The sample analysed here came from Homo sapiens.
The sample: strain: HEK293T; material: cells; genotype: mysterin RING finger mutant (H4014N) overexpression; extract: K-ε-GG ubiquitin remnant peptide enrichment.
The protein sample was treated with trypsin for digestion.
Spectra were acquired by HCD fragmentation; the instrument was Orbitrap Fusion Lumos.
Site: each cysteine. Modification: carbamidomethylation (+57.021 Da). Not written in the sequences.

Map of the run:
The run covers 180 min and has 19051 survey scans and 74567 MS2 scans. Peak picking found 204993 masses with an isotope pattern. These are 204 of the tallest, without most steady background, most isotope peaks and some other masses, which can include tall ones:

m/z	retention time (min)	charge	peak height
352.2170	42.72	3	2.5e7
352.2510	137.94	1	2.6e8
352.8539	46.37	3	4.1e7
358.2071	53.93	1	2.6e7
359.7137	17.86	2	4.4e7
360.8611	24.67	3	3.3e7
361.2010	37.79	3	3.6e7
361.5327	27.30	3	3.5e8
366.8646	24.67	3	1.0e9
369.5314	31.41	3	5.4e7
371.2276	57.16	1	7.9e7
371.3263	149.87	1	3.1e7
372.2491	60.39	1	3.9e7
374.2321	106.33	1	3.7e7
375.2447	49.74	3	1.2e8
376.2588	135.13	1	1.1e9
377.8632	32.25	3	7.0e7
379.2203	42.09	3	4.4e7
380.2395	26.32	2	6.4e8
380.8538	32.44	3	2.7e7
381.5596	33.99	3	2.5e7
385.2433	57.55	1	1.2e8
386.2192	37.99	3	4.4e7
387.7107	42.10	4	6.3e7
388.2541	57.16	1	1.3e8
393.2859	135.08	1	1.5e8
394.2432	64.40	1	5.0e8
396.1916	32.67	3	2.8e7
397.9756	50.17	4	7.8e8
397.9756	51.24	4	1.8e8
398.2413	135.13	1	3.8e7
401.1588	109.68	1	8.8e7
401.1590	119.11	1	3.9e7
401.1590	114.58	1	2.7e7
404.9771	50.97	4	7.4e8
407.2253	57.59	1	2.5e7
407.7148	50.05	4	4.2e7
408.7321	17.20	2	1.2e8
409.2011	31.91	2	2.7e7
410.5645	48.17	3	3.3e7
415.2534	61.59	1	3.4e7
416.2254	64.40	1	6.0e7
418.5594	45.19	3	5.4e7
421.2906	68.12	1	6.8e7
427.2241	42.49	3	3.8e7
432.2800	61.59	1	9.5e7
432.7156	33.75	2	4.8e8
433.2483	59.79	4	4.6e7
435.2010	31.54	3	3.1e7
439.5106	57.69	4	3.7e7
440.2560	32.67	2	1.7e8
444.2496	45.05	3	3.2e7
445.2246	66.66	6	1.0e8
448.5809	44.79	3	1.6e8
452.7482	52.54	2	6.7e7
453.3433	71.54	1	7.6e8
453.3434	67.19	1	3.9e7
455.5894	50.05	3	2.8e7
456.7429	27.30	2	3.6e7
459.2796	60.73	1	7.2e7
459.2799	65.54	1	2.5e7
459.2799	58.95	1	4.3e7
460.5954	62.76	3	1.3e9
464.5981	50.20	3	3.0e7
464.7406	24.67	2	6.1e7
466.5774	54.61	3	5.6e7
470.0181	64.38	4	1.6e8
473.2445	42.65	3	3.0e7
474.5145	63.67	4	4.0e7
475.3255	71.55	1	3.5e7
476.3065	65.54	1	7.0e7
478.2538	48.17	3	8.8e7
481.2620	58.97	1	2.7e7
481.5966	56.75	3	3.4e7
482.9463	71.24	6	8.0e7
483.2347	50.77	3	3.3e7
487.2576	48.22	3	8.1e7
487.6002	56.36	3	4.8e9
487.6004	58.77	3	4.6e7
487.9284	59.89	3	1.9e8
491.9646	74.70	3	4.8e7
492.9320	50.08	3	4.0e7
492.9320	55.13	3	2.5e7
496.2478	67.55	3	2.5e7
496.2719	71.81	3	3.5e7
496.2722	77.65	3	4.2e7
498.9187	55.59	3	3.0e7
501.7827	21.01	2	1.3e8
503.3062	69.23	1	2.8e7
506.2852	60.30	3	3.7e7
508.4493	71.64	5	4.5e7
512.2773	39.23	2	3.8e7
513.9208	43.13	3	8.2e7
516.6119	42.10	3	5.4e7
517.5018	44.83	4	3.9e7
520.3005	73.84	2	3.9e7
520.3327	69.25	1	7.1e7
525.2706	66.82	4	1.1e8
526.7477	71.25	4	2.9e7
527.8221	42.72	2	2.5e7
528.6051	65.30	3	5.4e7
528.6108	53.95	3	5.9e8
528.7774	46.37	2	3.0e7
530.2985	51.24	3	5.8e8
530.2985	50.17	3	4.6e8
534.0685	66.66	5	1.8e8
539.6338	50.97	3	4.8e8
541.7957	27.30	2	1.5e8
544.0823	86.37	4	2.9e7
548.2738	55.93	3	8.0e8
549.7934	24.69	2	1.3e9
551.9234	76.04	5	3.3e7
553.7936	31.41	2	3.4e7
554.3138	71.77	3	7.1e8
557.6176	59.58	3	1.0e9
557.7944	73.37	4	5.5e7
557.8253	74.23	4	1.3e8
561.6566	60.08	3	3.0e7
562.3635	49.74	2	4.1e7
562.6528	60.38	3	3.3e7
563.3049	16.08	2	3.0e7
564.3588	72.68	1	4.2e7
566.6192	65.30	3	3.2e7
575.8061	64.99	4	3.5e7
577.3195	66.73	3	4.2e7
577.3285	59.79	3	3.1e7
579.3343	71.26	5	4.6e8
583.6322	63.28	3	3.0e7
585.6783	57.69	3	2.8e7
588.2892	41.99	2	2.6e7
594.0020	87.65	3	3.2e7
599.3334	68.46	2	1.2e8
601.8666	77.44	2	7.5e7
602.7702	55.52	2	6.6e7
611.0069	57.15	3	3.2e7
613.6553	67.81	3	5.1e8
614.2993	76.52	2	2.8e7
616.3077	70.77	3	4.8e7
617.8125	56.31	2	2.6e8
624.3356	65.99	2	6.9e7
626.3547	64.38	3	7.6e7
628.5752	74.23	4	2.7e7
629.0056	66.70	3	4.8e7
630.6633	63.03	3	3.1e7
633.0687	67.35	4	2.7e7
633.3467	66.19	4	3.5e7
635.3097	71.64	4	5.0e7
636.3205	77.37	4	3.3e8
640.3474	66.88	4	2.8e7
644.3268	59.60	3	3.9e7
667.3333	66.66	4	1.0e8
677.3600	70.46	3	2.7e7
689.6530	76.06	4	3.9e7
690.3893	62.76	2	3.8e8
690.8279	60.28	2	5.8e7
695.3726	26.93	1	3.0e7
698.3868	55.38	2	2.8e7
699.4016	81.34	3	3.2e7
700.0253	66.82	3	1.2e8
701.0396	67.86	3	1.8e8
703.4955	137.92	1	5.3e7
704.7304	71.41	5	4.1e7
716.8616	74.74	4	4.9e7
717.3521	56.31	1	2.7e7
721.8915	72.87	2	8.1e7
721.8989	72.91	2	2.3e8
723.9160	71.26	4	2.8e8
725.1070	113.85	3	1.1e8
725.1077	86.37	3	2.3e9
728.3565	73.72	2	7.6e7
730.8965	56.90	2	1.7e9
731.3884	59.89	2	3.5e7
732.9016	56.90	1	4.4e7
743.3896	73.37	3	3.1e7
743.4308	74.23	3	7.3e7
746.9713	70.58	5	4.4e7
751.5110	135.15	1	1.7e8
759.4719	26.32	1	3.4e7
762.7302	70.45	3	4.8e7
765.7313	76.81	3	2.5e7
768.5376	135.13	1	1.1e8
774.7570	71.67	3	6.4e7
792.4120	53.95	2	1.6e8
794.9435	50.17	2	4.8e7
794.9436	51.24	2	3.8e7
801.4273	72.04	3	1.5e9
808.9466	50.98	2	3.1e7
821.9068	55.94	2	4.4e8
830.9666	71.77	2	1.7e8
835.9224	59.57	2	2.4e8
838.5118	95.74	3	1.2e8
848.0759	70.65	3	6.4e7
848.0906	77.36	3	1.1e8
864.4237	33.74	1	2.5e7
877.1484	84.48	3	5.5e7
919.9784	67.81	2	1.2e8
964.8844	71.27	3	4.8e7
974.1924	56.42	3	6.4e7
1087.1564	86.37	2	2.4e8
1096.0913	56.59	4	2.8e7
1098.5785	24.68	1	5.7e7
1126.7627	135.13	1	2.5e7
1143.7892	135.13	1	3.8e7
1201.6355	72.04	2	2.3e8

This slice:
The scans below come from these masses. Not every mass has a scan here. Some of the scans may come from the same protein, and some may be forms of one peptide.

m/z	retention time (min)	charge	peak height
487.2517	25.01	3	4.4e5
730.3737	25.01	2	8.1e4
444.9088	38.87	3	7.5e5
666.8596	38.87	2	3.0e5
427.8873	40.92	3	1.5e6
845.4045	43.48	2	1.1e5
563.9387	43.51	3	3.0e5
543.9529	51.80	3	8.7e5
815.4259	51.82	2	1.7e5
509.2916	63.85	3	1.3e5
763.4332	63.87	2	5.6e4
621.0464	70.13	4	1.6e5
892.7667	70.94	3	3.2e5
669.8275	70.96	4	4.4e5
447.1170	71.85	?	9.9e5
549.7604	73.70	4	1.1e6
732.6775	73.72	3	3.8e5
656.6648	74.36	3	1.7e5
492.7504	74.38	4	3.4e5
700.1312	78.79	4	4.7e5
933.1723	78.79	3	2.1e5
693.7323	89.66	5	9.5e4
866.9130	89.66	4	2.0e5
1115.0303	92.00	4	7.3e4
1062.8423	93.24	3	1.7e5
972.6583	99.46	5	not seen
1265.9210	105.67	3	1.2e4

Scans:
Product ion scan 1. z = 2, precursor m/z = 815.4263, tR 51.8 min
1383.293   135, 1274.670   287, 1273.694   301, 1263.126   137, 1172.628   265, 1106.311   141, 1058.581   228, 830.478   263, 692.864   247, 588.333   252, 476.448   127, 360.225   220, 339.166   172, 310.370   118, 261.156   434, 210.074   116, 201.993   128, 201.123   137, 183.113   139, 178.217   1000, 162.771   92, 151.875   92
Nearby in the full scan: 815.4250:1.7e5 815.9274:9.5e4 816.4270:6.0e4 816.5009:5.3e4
Peptide matches:
1. EVQTNDLK(+114.04)EVVNK: high
Source protein: Small ribosomal subunit protein eS1 (RPS3A, P61247)
Matched peaks: 261.156 y2; 360.225 y3; 588.333 y5; 830.478 y6; 1058.581 y8; 1172.628 y9; 1273.694 y10; 692.864 y11-NH3++; 339.166 b3-H2O; 201.123 a2

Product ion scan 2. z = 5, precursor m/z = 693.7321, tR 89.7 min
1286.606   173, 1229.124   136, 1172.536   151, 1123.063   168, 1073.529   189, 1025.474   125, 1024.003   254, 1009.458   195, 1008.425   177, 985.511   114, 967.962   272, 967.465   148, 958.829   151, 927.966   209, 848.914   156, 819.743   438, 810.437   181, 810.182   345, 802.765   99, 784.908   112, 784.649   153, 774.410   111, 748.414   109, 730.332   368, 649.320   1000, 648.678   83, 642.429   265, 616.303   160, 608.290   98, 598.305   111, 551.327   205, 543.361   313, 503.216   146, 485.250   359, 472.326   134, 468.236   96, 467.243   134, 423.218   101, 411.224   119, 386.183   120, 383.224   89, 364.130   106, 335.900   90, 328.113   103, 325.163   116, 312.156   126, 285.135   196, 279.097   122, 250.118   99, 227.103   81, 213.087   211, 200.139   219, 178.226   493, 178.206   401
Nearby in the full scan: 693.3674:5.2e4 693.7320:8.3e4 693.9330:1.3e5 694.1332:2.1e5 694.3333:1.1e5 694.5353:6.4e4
Peptide matches:
1. HFTVMNYDPDVVLK(+114.04)QVHCEEFIPEFEK: high
Source protein: Tubulin--tyrosine ligase-like protein 12 (TTLL12, Q14166)
Matched peaks: 423.218 y3; 649.320 y5; 325.163 y5++; 967.465 y14++; 1024.003 y15++; 1073.529 y16++; 1123.063 y17++; 1229.124 y19++; 819.743 y19+++; 1286.606 y20++; 285.135 b2; 386.183 b3; 485.250 b4; 730.332 b6; 1008.425 b8; 467.243 b4-H2O; 213.087 internal DP; 227.103 internal PE; 279.097 internal YD; 312.156 internal PDV; 328.113 internal DPD; 411.224 internal PDVV; 503.216 internal PEFE; 967.962 y14++ isotope

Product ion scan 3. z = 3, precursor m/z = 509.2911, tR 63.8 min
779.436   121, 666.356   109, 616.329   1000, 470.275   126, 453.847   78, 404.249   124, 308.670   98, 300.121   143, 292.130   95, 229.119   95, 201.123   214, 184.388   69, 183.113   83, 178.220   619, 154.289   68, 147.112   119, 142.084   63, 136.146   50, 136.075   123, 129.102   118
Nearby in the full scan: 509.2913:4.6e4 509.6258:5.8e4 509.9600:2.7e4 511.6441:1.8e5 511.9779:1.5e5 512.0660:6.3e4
Peptide matches:
1. EVVNK(+114.04)LIPDSIGK: fairly high
Source protein: Small ribosomal subunit protein eS1 (RPS3A, P61247)
Matched peaks: 147.112 y1; 404.249 y4; 616.329 y6; 308.670 y6++; 229.119 b2; 129.102 y1-H2O; 666.356 b5-H2O; 779.436 b6-H2O; 201.123 a2; 300.121 internal PDS; 470.275 internal NK(+114.04)L

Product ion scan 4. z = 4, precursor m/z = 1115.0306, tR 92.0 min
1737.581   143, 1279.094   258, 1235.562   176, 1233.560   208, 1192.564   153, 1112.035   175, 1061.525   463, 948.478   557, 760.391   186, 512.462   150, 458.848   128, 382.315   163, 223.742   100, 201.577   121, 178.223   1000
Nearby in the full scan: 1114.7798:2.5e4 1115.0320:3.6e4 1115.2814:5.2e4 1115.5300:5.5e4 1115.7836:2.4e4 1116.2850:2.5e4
Peptide matches:
1. K(+114.04)CMLLPWAPTDMLDLSSCTPEPPAEHYQAILEENKEK via the M+1 peak: low
Source protein: Tubulin--tyrosine ligase-like protein 12 (TTLL12, Q14166), if the peptide is right
Matched peaks: 948.478 y16++; 1061.525 y18++; 1112.035 y19++; 1235.562 y21++; 1279.094 y22++; 760.391 b5

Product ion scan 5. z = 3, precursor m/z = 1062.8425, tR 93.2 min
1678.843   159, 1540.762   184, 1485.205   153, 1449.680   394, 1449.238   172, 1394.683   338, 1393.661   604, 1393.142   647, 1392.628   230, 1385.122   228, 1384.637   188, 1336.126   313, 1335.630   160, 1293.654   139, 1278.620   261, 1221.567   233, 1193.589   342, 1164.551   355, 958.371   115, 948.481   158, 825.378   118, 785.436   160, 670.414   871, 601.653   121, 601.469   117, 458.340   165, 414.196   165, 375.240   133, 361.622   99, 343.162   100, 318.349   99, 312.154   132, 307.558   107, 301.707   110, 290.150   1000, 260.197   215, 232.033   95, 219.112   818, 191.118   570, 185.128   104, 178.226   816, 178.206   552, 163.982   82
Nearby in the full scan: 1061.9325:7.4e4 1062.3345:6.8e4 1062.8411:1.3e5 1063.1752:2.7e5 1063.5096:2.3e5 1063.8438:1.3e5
Peptide matches:
1. AFALNDLDDYEK(+114.04)HFTVMNYDPDVVLK: fairly high
Source protein: Tubulin--tyrosine ligase-like protein 12 (TTLL12, Q14166)
Matched peaks: 260.197 y2; 458.340 y4; 670.414 y6; 785.436 y7; 1193.589 y10; 1540.762 y13; 1221.567 y19++; 1335.630 y21++; 1392.628 y22++; 219.112 b2; 290.150 b3; 191.118 a2; 185.128 internal AL; 312.154 internal PDV; 343.162 internal LND; 414.196 internal ALND; 1336.126 y21++ isotope

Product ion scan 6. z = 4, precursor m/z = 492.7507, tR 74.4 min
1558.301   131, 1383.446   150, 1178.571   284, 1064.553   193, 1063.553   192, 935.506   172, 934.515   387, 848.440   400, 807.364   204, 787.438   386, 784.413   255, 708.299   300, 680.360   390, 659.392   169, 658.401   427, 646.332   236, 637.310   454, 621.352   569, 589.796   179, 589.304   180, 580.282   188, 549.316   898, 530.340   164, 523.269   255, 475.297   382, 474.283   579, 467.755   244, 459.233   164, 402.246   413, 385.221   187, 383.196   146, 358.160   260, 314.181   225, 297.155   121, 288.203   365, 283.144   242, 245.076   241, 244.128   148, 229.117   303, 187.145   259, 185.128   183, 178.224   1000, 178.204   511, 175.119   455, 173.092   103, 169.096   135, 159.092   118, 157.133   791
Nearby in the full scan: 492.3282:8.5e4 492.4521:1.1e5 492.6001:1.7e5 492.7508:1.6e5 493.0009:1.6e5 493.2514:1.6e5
Peptide matches:
1. KDWYDVK(+114.04)APAMFNIR: high
Source protein: Small ribosomal subunit protein eS1 (RPS3A, P61247)
Matched peaks: 175.119 y1; 288.203 y2; 402.246 y3; 549.316 y4; 680.360 y5; 848.440 y7; 244.128 b2; 708.299 b5; 807.364 b6; 385.221 y3-NH3; 159.092 imm W

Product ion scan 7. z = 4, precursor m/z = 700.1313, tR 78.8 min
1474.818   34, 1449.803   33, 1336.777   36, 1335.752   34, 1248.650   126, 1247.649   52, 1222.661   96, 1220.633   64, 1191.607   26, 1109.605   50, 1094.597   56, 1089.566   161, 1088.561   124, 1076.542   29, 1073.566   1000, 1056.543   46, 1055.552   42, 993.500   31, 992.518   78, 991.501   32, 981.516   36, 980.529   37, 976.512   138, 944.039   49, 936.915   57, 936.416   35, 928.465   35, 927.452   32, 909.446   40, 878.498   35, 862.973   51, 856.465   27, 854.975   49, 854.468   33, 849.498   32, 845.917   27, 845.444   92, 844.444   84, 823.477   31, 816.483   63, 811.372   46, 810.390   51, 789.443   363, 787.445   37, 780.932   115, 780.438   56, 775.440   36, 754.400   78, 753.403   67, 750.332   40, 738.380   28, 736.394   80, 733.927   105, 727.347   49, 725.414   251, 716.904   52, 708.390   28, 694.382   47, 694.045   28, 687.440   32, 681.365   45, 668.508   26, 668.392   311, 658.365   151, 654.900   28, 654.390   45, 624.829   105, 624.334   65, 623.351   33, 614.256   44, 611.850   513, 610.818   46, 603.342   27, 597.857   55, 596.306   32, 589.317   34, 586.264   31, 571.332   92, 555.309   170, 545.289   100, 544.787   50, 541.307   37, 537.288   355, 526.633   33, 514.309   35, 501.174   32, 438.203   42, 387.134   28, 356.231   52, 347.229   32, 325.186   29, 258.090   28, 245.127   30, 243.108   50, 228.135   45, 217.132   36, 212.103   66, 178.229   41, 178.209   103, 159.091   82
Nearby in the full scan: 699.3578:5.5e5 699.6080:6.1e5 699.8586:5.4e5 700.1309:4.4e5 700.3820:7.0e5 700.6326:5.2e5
Peptide matches:
1. K(+114.04)LSQERPGVLLNQFPCENLLTVK: high
Source protein: Tubulin--tyrosine ligase-like protein 12 (TTLL12, Q14166)
Matched peaks: 347.229 y3; 687.440 y6; 816.483 y7; 976.512 y8; 1073.566 y9; 537.288 y9++; 1220.633 y10; 610.818 y10++; 356.231 b2; 856.465 b6; 1109.605 b9; 555.309 b9++; 611.850 b10++; 668.392 b11++; 1449.803 b12; 725.414 b12++; 789.443 b13++; 526.633 b13+++; 862.973 b14++; 991.501 b16++; 1055.552 y9-H2O; 1056.543 y9-NH3; 992.518 b8-H2O; 993.500 b8-NH3; 603.342 b10-NH3++; 716.904 b12-NH3++; 780.438 b13-H2O++; 780.932 b13-NH3++; 854.468 b14-NH3++; 217.132 internal FP-CO; 228.135 internal LN; 243.108 internal NQ; 245.127 internal FP; 258.090 internal PC; 387.134 internal PCE; 501.174 internal PCEN; 614.256 internal PCENL; 727.347 internal PCENLL; 854.975 b14-NH3++ isotope

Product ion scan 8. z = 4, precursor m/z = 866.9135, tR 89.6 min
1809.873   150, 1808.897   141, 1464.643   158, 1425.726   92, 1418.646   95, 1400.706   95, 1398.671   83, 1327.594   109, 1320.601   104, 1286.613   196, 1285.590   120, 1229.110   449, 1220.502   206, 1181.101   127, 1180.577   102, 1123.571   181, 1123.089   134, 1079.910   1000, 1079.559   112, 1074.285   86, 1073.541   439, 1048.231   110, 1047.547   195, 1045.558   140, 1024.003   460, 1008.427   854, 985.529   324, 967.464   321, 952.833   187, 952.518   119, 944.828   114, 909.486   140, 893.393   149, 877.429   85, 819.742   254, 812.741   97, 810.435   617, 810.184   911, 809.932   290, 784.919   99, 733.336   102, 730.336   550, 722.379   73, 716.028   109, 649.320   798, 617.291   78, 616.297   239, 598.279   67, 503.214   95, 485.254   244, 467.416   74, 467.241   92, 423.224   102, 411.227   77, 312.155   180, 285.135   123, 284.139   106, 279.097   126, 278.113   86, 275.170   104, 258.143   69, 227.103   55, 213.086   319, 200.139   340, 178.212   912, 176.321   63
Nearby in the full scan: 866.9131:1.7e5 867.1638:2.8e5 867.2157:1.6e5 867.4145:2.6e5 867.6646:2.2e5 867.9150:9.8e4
The same neutral mass as scan 2, at another charge and at about the same time. Recurring here: that scan's y3, y5, y14++, y15++, y16++, y19++, y19+++ and y20++.
Peptide matches:
1. HFTVMNYDPDVVLK(+114.04)QVHCEEFIPEFEK: high
Source protein: Tubulin--tyrosine ligase-like protein 12 (TTLL12, Q14166)
Matched peaks: 423.224 y3; 649.320 y5; 909.486 y7; 1327.594 y10; 1464.643 y11; 967.464 y14++; 1024.003 y15++; 1073.541 y16++; 716.028 y16+++; 1123.089 y17++; 1180.577 y18++; 1229.110 y19++; 819.742 y19+++; 1286.613 y20++; 285.135 b2; 485.254 b4; 616.297 b5; 730.336 b6; 893.393 b7; 1008.427 b8; 1220.502 b10; 1418.646 b12; 258.143 y2-H2O; 467.241 b4-H2O; 598.279 b5-H2O; 213.086 internal DP; 227.103 internal PE; 278.113 internal NY; 279.097 internal YD; 312.155 internal PDV; 411.227 internal PDVV; 503.214 internal PEFE

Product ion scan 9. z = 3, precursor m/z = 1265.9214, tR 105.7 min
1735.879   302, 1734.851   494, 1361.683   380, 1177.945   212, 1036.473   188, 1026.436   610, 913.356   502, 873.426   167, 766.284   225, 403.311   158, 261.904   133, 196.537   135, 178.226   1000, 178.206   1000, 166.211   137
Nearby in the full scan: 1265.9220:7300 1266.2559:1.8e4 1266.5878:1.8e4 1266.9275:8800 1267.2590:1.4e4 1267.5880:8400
Peptide matches:
1. (-17.03)-QVHCEEFIPEFEK(+114.04)QYPEFPWTDVQAEIFR: low
Source protein: Tubulin--tyrosine ligase-like protein 12 (TTLL12, Q14166), if the peptide is right
Matched peaks: 1361.683 y11; 1734.851 y14; 766.284 b6; 913.356 b7; 1026.436 b8

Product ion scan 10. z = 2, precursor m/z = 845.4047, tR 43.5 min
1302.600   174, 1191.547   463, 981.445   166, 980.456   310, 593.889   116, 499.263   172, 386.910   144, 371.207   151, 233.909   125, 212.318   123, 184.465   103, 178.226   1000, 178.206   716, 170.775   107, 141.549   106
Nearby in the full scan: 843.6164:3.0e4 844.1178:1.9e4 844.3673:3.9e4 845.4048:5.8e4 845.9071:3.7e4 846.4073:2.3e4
Peptide matches:
1. K(+114.04)QQPNPGNELCYK: fairly high
Source protein: Tubulin--tyrosine ligase-like protein 12 (TTLL12, Q14166)
Matched peaks: 980.456 y8; 1191.547 y10; 371.207 b2; 499.263 b3; 1302.600 y11-NH3

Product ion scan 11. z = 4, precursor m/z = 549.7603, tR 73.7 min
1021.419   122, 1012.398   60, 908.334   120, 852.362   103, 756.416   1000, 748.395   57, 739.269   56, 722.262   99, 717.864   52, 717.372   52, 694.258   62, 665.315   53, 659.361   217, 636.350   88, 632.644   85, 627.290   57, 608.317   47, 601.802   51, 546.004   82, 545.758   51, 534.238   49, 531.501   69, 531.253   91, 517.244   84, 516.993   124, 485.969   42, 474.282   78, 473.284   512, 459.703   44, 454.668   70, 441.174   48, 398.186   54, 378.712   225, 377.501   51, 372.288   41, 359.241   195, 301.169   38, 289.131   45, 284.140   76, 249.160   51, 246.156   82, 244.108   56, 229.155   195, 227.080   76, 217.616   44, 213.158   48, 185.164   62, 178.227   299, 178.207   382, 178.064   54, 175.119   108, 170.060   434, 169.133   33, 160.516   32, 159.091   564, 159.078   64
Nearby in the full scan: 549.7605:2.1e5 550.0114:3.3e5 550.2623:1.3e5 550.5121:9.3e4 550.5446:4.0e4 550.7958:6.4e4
Peptide matches:
1. WGEDNHWICK(+114.04)PWNLAR: high
Source protein: Tubulin--tyrosine ligase-like protein 12 (TTLL12, Q14166)
Matched peaks: 175.119 y1; 246.156 y2; 359.241 y3; 473.284 y4; 659.361 y5; 756.416 y6; 378.712 y6++; 244.108 b2; 908.334 b7-NH3; 454.668 b7-NH3++; 1021.419 b8-NH3; 284.140 internal PW; 398.186 internal PWN; 159.091 imm W

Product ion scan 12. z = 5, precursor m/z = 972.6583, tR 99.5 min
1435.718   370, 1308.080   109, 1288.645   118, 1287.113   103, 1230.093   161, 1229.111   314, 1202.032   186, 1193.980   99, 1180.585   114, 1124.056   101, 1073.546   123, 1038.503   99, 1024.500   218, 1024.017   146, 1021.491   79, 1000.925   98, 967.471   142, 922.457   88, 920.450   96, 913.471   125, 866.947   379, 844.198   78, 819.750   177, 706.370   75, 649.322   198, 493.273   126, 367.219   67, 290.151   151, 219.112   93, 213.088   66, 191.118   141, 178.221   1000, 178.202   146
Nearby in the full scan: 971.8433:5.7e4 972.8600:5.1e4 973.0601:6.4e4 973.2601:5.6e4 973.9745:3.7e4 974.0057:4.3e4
Compared with scan 8, this peptide measures about 1394.63 Da heavier. Recurring here: that scan's y5, y14++, y15++, y16++, y18++, y19++ and y19+++.
Peptide matches:
1. AFALNDLDDYEKHFTVMNYDPDVVLK(+114.04)QVHCEEFIPEFEK: fairly high
Source protein: Tubulin--tyrosine ligase-like protein 12 (TTLL12, Q14166)
Matched peaks: 649.322 y5; 1038.503 y8; 967.471 y14++; 1024.017 y15++; 1073.546 y16++; 1180.585 y18++; 1229.111 y19++; 819.750 y19+++; 219.112 b2; 290.151 b3; 1202.032 b20++; 1308.080 b22++; 1021.491 y8-NH3; 191.118 a2

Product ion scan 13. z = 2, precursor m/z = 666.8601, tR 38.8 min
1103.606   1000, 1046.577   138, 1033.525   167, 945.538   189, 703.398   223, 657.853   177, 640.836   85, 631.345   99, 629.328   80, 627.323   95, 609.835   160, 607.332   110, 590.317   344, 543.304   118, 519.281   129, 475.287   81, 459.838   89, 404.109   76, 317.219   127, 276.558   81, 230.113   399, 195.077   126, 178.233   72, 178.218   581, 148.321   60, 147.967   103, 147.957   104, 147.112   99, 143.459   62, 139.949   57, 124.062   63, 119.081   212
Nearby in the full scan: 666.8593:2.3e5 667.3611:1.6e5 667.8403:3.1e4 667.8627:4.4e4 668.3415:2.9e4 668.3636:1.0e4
Peptide matches:
1. TQGTK(+114.04)IASDGLK: high
Source protein: Small ribosomal subunit protein eS1 (RPS3A, P61247)
Matched peaks: 147.112 y1; 317.219 y3; 519.281 y5; 590.317 y6; 703.398 y7; 945.538 y8; 1046.577 y9; 1103.606 y10; 230.113 b2; 543.304 y10-H2O++; 607.332 y11-H2O++; 657.853 precursor-H2O++

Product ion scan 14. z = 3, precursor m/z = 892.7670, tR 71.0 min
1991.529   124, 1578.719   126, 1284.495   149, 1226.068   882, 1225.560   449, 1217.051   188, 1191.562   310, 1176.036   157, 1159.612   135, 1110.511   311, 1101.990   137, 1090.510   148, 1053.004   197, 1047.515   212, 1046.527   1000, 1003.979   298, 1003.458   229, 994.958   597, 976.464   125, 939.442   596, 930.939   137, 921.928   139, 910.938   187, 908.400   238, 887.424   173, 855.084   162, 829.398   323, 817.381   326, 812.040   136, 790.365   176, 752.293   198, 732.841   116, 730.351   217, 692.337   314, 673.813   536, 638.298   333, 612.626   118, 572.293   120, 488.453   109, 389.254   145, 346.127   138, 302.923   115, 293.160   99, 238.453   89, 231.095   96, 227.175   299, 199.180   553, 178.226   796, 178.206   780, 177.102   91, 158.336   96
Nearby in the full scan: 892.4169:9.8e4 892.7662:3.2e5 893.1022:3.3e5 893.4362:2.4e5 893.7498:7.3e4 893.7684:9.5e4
Peptide matches:
1. LITEDVQGK(+114.04)NCLTNFHGMDLTR: high
Source protein: Small ribosomal subunit protein eS1 (RPS3A, P61247)
Matched peaks: 389.254 y3; 692.337 y6; 829.398 y7; 976.464 y8; 1090.510 y9; 1191.562 y10; 732.841 y12++; 1578.719 y13; 910.938 y14++; 939.442 y15++; 1003.458 y16++; 1053.004 y17++; 1110.511 y18++; 1225.560 y20++; 817.381 y20+++; 227.175 b2; 572.293 b5; 930.939 y15-NH3++; 994.958 y16-NH3++; 1101.990 y18-NH3++; 1217.051 y20-NH3++; 199.180 a2; 346.127 internal TED; 1226.068 y20++ isotope

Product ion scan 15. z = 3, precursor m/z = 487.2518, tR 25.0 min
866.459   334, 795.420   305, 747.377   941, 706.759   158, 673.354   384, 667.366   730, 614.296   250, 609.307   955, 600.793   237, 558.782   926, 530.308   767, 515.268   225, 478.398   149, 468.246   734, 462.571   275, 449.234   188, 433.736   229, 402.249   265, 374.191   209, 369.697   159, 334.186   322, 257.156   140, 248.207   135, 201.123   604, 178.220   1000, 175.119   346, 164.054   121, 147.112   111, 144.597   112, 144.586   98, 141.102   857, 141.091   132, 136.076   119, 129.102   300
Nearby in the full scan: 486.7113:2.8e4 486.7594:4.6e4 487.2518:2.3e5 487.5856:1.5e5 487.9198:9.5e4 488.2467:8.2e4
Peptide matches:
1. K(+114.04)TSYAQHQQVR: high
Source protein: Small ribosomal subunit protein eS1 (RPS3A, P61247)
Matched peaks: 175.119 y1; 402.249 y3; 530.308 y4; 667.366 y5; 334.186 y5++; 795.420 y6; 866.459 y7; 433.736 y7++; 515.268 y8++; 558.782 y9++; 609.307 y10++; 257.156 y2-NH3; 600.793 y10-NH3++; 136.076 imm Y

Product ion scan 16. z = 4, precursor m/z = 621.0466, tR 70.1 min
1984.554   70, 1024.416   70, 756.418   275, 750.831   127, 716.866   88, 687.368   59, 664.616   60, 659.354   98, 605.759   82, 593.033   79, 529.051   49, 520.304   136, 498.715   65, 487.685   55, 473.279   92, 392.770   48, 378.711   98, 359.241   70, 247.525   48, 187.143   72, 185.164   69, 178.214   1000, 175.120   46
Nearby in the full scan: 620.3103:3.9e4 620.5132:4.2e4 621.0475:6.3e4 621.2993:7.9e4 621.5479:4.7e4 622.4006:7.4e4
Against scan 11, the neutral mass is about 285.15 Da heavier. The peaks in common include that scan's y1, y3, y4, y5, y6 and y6++.
Peptide matches:
1. ERWGEDNHWICK(+114.04)PWNLAR: fairly high
Source protein: Tubulin--tyrosine ligase-like protein 12 (TTLL12, Q14166)
Matched peaks: 175.120 y1; 359.241 y3; 473.279 y4; 659.354 y5; 756.418 y6; 378.711 y6++; 1024.416 b8; 605.759 b9++

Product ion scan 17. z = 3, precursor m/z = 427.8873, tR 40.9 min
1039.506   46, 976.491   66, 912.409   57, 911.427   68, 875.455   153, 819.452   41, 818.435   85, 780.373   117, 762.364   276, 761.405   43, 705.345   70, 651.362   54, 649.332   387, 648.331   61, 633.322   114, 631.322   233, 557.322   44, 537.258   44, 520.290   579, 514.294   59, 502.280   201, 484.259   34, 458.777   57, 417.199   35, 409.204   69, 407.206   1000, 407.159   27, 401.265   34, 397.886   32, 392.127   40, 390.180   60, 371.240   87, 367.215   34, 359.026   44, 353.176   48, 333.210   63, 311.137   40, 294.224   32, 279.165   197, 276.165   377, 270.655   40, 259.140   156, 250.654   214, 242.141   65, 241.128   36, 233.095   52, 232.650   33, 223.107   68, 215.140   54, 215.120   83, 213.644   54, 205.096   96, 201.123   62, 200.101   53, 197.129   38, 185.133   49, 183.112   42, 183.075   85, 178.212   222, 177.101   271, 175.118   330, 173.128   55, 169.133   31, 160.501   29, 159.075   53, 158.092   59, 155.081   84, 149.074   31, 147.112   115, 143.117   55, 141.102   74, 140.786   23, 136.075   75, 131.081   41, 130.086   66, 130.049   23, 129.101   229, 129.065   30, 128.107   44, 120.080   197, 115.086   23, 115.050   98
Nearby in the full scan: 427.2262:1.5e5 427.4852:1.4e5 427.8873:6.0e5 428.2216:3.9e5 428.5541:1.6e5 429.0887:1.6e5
Peptide matches:
1. KK(+114.04)MMEIMTR: medium
2. K(+114.04)KMMEIMTR: very low
Source protein: Small ribosomal subunit protein eS1 (RPS3A, P61247)
Matched peaks for the first candidate: 175.118 y1; 276.165 y2; 407.206 y3; 520.290 y4; 649.332 y5; 780.373 y6; 371.240 b2; 502.280 b3; 633.322 b4; 762.364 b5; 875.455 b6; 158.092 y1-NH3; 259.140 y2-NH3; 390.180 y3-NH3; 631.322 y5-H2O; 233.095 internal MT

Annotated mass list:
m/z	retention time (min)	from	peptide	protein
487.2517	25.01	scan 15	K(+114.04)TSYAQHQQVR	RPS3A
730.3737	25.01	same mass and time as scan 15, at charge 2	K(+114.04)TSYAQHQQVR	RPS3A
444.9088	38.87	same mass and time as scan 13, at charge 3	TQGTK(+114.04)IASDGLK	RPS3A
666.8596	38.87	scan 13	TQGTK(+114.04)IASDGLK	RPS3A
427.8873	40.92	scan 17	KK(+114.04)MMEIMTR (site uncertain)	RPS3A
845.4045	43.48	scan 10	K(+114.04)QQPNPGNELCYK	TTLL12
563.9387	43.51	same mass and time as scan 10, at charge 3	K(+114.04)QQPNPGNELCYK	TTLL12
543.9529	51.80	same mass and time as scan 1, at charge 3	EVQTNDLK(+114.04)EVVNK	RPS3A
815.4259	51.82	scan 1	EVQTNDLK(+114.04)EVVNK	RPS3A
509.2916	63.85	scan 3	EVVNK(+114.04)LIPDSIGK	RPS3A
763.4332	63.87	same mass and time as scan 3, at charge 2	EVVNK(+114.04)LIPDSIGK	RPS3A
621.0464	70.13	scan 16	ERWGEDNHWICK(+114.04)PWNLAR	TTLL12
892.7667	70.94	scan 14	LITEDVQGK(+114.04)NCLTNFHGMDLTR	RPS3A
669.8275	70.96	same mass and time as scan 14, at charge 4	LITEDVQGK(+114.04)NCLTNFHGMDLTR	RPS3A
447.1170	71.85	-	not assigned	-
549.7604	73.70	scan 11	WGEDNHWICK(+114.04)PWNLAR	TTLL12
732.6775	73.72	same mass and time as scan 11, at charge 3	WGEDNHWICK(+114.04)PWNLAR	TTLL12
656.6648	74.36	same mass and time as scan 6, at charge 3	KDWYDVK(+114.04)APAMFNIR	RPS3A
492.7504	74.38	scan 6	KDWYDVK(+114.04)APAMFNIR	RPS3A
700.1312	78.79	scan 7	K(+114.04)LSQERPGVLLNQFPCENLLTVK	TTLL12
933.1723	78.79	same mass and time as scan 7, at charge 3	K(+114.04)LSQERPGVLLNQFPCENLLTVK	TTLL12
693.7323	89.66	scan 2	HFTVMNYDPDVVLK(+114.04)QVHCEEFIPEFEK	TTLL12
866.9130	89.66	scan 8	HFTVMNYDPDVVLK(+114.04)QVHCEEFIPEFEK	TTLL12
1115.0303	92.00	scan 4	K(+114.04)CMLLPWAPTDMLDLSSCTPEPPAEHYQAILEENKEK via the M+1 peak (uncertain)	TTLL12, if the peptide is right
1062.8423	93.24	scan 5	AFALNDLDDYEK(+114.04)HFTVMNYDPDVVLK	TTLL12
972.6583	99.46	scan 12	AFALNDLDDYEKHFTVMNYDPDVVLK(+114.04)QVHCEEFIPEFEK	TTLL12
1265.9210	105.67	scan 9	(-17.03)-QVHCEEFIPEFEK(+114.04)QYPEFPWTDVQAEIFR (uncertain)	TTLL12, if the peptide is right

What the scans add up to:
- Scans 1, 3, 6, 13, 14, 15 and 17: 7 peptides of Small ribosomal subunit protein eS1 (RPS3A, P61247). These scans cover residues 28-42, 52-63, 86-107, 152-162 and 166-195 of its 264 residues.
- Scans 2, 5, 7, 8, 10, 11, 12 and 16: 7 peptides of Tubulin--tyrosine ligase-like protein 12 (TTLL12, Q14166). These scans cover residues 88-100, 346-368, 408-425 and 499-537 of its 644 residues. Scans 4 and 9 may belong here too.